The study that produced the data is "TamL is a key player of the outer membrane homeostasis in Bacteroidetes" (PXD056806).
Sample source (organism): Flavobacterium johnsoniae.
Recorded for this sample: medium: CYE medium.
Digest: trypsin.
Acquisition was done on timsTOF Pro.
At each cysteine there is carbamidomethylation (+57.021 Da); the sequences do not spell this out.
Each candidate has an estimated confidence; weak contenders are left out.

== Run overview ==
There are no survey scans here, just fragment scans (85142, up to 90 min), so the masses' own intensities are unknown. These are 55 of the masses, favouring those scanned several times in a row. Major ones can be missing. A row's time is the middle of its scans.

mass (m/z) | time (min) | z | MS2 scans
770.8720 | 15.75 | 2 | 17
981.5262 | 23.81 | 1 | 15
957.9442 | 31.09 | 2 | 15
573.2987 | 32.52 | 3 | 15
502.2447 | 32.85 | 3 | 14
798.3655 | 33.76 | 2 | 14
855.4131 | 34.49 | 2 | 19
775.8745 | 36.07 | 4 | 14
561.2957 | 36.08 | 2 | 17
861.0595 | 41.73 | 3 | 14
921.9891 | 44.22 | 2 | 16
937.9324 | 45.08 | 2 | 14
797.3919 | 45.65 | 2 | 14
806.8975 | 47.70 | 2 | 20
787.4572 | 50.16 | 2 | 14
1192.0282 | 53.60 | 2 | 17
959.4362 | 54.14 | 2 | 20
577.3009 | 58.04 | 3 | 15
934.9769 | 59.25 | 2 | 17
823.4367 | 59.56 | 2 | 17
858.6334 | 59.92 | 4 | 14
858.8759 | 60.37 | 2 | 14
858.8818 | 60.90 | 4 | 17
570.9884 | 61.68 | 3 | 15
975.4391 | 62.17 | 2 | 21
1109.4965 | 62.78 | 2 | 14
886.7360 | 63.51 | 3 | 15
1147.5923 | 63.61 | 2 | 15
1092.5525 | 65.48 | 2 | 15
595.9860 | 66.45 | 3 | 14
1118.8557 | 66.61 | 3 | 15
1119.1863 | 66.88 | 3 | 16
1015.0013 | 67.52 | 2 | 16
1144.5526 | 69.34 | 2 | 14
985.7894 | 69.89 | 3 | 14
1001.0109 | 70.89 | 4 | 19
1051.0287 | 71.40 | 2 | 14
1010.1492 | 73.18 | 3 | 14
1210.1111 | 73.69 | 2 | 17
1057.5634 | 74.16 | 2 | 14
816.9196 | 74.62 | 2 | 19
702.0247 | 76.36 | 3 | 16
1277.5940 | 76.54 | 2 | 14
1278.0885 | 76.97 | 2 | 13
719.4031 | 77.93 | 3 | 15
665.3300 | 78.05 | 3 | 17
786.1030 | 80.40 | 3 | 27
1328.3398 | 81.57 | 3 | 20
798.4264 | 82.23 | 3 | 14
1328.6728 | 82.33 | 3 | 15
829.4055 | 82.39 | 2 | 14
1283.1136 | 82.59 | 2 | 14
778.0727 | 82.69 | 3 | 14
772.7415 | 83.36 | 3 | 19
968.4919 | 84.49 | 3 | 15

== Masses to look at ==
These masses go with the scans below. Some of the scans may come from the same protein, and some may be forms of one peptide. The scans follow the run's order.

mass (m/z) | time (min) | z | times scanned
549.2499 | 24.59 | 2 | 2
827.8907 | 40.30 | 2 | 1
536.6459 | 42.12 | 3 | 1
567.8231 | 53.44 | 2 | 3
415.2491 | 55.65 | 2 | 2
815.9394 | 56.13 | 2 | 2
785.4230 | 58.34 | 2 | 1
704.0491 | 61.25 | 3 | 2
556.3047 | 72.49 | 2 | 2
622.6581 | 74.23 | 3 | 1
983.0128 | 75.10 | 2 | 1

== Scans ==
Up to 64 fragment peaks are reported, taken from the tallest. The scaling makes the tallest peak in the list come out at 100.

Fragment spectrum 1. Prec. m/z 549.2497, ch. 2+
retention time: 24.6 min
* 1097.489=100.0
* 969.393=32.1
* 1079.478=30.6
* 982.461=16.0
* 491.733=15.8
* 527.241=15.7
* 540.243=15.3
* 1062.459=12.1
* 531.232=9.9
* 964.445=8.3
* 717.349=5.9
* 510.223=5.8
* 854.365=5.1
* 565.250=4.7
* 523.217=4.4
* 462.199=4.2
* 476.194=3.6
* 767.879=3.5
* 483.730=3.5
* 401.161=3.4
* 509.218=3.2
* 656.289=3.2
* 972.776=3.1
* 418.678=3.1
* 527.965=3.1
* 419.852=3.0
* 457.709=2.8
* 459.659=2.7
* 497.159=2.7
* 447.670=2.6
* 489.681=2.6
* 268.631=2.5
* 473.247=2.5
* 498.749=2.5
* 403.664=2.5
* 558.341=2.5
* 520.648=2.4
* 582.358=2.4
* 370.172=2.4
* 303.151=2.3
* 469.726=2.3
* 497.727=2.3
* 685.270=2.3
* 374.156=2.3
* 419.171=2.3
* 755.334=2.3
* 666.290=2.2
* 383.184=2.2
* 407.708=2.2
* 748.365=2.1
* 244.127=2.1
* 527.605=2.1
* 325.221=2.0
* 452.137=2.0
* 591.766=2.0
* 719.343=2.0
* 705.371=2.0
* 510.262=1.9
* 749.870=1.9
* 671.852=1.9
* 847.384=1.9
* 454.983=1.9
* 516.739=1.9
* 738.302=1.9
Candidate peptides: unknown

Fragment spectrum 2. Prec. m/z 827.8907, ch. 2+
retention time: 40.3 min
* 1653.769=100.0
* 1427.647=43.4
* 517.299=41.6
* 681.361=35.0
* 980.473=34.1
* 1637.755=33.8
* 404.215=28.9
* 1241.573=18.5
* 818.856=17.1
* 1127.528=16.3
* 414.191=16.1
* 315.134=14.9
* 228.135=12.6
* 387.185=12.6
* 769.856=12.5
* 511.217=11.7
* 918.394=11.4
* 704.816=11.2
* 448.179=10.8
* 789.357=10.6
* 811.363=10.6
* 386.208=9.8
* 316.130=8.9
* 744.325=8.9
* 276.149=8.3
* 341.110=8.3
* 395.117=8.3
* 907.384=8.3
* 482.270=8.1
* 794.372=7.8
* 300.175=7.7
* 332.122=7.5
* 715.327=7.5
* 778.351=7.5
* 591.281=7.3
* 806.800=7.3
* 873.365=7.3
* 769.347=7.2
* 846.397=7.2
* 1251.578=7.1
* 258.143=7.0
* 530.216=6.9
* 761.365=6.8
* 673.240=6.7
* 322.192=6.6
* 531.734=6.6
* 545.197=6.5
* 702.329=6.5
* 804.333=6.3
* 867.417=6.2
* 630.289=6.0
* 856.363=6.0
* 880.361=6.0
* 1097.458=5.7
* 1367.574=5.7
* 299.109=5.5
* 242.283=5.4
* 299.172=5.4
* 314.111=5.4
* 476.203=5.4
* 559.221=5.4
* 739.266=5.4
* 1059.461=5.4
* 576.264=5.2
Candidate peptides:
#1 VQADNFNEGYIQEK [high, 99%]
Labelled peaks:
| m/z | ion |
|---|---|
| 228.14 | b2 |
| 258.14 | y2-H2O |
| 299.17 | b3 |
| 386.21 | y3-H2O |
| 387.19 | y3-NH3 |
| 404.22 | y3 |
| 414.19 | b4 |
| 511.22 | b5-NH3 |
| 517.30 | y4 |
| 769.35 | y13-H2O++ |
| 769.86 | y13-NH3++ |
| 778.35 | y13++ |
| 789.36 | b7 |
| 918.39 | b8 |
| 980.47 | y8 |
| 1127.53 | y9 |
| 1241.57 | y10 |
| 1251.58 | b11 |
| 1427.65 | y12 |

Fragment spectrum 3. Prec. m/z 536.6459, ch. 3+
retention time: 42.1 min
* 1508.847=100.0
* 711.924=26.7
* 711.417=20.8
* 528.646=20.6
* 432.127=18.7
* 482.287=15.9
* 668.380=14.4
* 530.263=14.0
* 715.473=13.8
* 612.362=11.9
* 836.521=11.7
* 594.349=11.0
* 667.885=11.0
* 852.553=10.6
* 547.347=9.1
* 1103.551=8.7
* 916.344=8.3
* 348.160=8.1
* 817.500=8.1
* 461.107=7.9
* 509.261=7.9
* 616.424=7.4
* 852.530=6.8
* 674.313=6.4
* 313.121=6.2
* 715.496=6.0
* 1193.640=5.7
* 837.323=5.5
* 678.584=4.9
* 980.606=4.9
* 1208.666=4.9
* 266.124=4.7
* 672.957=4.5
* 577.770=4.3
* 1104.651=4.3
Candidate peptides:
#1 VSAQEIQHVSILKR [high, 99%]
Labelled peaks:
| m/z | ion |
|---|---|
| 266.12 | int QH |
| 482.29 | y8-NH3++ |
| 547.35 | y9++ |
| 616.42 | y5 |
| 711.42 | y12++ |
| 711.92 | y12++ M+1 |
| 715.47 | y6 |
| 852.53 | y7 |
| 980.61 | y8 |
| 1508.85 | y13 |

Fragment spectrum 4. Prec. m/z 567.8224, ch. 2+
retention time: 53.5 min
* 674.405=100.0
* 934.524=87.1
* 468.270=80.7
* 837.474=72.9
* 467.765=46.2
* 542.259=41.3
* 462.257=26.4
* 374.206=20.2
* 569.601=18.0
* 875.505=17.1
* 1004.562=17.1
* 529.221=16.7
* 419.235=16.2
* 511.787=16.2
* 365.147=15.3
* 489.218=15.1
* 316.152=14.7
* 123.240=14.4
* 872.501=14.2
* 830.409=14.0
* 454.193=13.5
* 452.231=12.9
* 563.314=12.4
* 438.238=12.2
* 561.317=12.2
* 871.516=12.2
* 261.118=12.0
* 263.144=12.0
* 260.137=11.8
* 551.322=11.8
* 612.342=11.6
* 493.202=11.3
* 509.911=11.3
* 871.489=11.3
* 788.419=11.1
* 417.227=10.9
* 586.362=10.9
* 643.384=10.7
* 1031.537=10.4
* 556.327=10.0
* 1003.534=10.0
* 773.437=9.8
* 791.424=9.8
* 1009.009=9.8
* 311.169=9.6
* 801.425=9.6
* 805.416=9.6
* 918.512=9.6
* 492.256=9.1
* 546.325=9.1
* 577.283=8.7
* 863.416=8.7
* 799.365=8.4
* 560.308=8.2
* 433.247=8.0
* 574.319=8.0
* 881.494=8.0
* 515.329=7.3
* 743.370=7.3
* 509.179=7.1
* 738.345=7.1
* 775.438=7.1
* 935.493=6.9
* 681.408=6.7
Candidate peptides:
#1 ISPYLVTVDK [high, 99%]
Labelled peaks:
| m/z | ion |
|---|---|
| 316.15 | int TVD |
| 374.21 | int PYL |
| 419.24 | y7++ |
| 462.26 | y4 |
| 467.77 | y8++ |
| 546.33 | a5 |
| 561.32 | y5 |
| 574.32 | b5 |
| 674.41 | y6 |
| 837.47 | y7 |
| 934.52 | y8 |
| 1003.53 | y9-H2O |

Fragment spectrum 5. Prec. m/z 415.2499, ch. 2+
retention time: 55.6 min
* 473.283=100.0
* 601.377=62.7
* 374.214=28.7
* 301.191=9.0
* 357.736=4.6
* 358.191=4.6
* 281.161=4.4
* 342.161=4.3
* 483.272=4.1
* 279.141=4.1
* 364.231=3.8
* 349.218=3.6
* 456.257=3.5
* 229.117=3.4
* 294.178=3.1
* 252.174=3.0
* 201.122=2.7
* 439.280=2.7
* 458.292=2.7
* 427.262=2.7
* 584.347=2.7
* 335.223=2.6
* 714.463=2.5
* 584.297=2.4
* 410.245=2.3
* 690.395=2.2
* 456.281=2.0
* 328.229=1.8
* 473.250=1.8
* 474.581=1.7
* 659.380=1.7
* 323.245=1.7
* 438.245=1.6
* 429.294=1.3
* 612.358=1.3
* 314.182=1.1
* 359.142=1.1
Candidate peptides:
#1 DLKAINR [medium, 80%]
Labelled peaks:
| m/z | ion |
|---|---|
| 201.12 | a2 |
| 229.12 | b2 |
| 301.19 | y5++ |
| 349.22 | y6-NH3++ |
| 357.74 | y6++ |
| 410.25 | b4-H2O |
| 456.26 | y4-NH3 |
| 473.28 | y4 |
| 584.35 | y5-NH3 |
| 601.38 | y5 |
| 714.46 | y6 |

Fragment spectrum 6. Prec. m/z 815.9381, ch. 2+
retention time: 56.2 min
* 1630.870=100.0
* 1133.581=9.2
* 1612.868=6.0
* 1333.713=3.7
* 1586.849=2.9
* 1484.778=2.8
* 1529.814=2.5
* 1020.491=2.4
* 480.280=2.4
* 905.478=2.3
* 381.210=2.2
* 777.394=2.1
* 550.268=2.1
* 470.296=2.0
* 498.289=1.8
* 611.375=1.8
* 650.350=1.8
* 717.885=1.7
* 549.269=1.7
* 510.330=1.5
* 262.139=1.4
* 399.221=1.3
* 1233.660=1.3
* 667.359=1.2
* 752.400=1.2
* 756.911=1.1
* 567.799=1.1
Candidate peptides:
#1 TPVTVIDKEVTWDK [high, 99%]
Labelled peaks:
| m/z | ion |
|---|---|
| 262.14 | y2 |
| 381.21 | b4-H2O |
| 399.22 | b4 |
| 470.30 | a5 |
| 480.28 | b5-H2O |
| 498.29 | b5 |
| 510.33 | int PVTVI |
| 549.27 | y4 |
| 611.38 | b6 |
| 667.36 | y11++ |
| 756.91 | y13-NH3++ |
| 905.48 | y7 |
| 1020.49 | y8 |
| 1133.58 | y9 |
| 1333.71 | y11 |
| 1484.78 | b13 |
| 1529.81 | y13 |
| 1630.87 | p |

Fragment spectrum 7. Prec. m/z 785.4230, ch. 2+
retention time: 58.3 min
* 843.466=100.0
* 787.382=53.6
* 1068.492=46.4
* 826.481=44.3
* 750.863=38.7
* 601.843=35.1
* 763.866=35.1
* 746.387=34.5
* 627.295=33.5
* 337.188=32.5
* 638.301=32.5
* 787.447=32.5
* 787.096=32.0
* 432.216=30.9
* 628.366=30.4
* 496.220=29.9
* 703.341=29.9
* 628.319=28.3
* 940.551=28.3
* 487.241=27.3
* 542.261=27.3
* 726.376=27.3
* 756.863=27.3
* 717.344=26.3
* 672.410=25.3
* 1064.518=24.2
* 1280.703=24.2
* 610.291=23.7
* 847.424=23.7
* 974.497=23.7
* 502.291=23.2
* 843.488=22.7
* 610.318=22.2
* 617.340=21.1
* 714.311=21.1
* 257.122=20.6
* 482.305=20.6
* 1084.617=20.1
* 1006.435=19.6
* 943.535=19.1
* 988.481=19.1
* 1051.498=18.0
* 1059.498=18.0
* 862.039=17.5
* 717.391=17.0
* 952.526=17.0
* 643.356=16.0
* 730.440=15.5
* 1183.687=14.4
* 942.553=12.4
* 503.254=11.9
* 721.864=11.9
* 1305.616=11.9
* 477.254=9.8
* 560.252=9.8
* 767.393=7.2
Candidate peptides:
#1 EANAQLVGNVALVDR isolated at M+1 [low, 55%]
Labelled peaks:
| m/z | ion |
|---|---|
| 496.22 | b5-H2O |
| 502.29 | y4 |
| 610.29 | b6-NH3 |
| 672.41 | y6 |
| 726.38 | b7 |
| 843.47 | y8 |
| 942.55 | y9 |
| 1183.69 | y11 |

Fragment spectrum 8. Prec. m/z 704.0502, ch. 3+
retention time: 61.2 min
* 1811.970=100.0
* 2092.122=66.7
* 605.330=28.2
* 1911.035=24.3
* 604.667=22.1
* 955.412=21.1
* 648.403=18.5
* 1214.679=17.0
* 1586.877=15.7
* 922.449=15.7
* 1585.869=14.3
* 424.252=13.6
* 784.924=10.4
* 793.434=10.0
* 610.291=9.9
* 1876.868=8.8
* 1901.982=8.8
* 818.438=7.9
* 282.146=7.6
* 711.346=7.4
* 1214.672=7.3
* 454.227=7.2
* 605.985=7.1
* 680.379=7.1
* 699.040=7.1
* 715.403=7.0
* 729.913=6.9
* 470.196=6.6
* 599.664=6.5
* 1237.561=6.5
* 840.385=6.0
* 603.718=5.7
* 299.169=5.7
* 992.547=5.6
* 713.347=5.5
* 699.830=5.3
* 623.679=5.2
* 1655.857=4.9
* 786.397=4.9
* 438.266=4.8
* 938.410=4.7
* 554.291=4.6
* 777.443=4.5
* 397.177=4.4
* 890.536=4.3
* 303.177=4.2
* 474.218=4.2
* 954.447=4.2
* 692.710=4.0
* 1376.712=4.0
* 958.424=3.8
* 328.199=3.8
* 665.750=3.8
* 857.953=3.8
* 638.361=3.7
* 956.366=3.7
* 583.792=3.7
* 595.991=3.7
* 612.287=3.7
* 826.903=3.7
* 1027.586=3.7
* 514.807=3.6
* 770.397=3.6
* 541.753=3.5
Candidate peptides:
#1 QAVPQEVVTMHIEPLYKK [high, 99%]
Labelled peaks:
| m/z | ion |
|---|---|
| 282.15 | b3-NH3 |
| 299.17 | b3 |
| 438.27 | y3 |
| 454.23 | int VPQE |
| 648.40 | y5 |
| 777.44 | y6 |
| 784.92 | y13-H2O++ |
| 857.95 | y14++ |
| 890.54 | y7 |
| 1027.59 | y8 |
| 1586.88 | y13 |
| 1655.86 | b15-NH3 |
| 1811.97 | y15 |
| 1911.04 | y16 |

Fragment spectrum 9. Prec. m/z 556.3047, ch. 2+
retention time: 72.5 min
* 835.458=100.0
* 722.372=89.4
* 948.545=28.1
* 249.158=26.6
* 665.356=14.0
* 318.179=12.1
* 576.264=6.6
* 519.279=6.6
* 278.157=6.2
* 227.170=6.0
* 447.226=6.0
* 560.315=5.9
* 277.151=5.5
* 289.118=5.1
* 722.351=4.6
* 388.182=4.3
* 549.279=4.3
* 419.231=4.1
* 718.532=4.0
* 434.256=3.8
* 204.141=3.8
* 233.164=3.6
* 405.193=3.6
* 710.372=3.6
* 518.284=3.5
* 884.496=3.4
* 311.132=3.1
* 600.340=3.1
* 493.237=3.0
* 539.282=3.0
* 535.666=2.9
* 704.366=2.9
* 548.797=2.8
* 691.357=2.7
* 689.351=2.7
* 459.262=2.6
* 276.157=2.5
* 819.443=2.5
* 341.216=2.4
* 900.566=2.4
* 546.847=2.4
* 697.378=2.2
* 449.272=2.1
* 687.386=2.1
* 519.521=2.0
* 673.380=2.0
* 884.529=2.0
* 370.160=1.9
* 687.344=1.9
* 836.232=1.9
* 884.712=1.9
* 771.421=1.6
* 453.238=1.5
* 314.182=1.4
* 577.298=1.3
Candidate peptides:
#1 YLIGFLEEK [high, 99%]
Labelled peaks:
| m/z | ion |
|---|---|
| 249.16 | a2 |
| 276.16 | y2 |
| 277.15 | b2 |
| 405.19 | y3 |
| 447.23 | int GFLE |
| 518.28 | y4 |
| 665.36 | y5 |
| 704.37 | y6-H2O |
| 722.37 | y6 |
| 835.46 | y7 |
| 948.55 | y8 |

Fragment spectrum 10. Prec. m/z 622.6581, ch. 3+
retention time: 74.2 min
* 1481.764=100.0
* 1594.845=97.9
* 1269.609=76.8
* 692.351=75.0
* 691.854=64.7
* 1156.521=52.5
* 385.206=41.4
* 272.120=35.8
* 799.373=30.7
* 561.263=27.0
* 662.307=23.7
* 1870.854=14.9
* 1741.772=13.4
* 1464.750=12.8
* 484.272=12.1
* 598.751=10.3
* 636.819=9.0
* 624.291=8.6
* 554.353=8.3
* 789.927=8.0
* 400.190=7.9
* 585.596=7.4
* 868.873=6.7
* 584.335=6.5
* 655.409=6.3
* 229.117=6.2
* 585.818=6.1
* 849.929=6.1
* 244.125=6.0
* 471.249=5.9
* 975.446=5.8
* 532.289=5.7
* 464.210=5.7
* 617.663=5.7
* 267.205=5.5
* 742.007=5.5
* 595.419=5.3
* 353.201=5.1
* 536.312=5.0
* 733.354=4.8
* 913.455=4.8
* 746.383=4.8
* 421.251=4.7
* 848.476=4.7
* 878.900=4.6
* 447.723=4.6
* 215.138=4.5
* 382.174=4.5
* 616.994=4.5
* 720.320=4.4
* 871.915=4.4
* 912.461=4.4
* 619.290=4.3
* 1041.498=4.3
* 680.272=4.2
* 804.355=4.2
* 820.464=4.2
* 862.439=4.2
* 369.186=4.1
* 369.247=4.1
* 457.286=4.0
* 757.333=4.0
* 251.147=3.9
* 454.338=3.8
Candidate peptides:
#1 DGVIVLIDEIHTPDSSR [high, 99%]
Labelled peaks:
| m/z | ion |
|---|---|
| 229.12 | int ID |
| 244.13 | a3 |
| 272.12 | b3 |
| 385.21 | b4 |
| 400.19 | y7++ |
| 447.72 | y8-H2O++ |
| 464.21 | y4 |
| 471.25 | int LIDE |
| 484.27 | b5 |
| 532.29 | y14+++ |
| 561.26 | y5 |
| 616.99 | p-NH3+++ |
| 662.31 | y6 |
| 691.85 | y12++ |
| 692.35 | y12++ M+1 |
| 799.37 | y7 |
| 912.46 | y8 |
| 1041.50 | y9 |
| 1156.52 | y10 |
| 1269.61 | y11 |
| 1464.75 | y13-NH3 |
| 1481.76 | y13 |
| 1594.85 | y14 |

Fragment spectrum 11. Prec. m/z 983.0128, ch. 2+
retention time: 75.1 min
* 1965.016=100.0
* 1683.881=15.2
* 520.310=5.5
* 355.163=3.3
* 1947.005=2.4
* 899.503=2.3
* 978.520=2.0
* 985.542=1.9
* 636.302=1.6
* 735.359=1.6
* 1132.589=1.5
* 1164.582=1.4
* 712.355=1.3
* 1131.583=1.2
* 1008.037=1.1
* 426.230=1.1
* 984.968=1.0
Candidate peptides:
#1 [Gln->pyro-Glu]-QAVPQEVVTMHIEPLYK [fairly high, 90%]
Labelled peaks:
| m/z | ion |
|---|---|
| 520.31 | y4 |
| 636.30 | b6 |
| 735.36 | b7 |
| 899.50 | y7 |
| 1131.58 | y9 |
| 1132.59 | y9 M+1 |
| 1683.88 | y14 |
| 1965.02 | p |

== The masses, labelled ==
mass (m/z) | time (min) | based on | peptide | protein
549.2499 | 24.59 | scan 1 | unknown | -
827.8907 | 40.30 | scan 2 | VQADNFNEGYIQEK | SH3 domain-containing protein (A0A1M5ITB2)
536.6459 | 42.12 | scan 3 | VSAQEIQHVSILKR | Uncharacterized protein (A0A1M5KYT1)
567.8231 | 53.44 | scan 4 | ISPYLVTVDK | Dialkylresorcinol condensing enzyme DarA (A0A1M5HG28)
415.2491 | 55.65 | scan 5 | DLKAINR (uncertain) | Uncharacterized protein (A0A1M5KYT1), if the peptide is right
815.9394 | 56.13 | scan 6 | TPVTVIDKEVTWDK | PAS domain S-box-containing protein (A0A1M7BGP5)
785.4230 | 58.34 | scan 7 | EANAQLVGNVALVDR isolated at M+1 (uncertain) | Dialkylresorcinol condensing enzyme DarA (A0A1M5HG28), if the peptide is right
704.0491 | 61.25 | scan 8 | QAVPQEVVTMHIEPLYKK | PAS domain S-box-containing protein (A0A1M7BGP5)
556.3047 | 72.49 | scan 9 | YLIGFLEEK | PAS domain S-box-containing protein (A0A1M7BGP5)
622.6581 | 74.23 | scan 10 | DGVIVLIDEIHTPDSSR | purC
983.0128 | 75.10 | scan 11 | [Gln->pyro-Glu]-QAVPQEVVTMHIEPLYK | PAS domain S-box-containing protein (A0A1M7BGP5)

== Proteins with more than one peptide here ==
- Scans 6, 8, 9 and 11: 4 peptides of PAS domain S-box-containing protein (SAMN05444388_105270, A0A1M7BGP5). These scans cover residues 9-22, 123-140 and 156-164 of its 208 residues.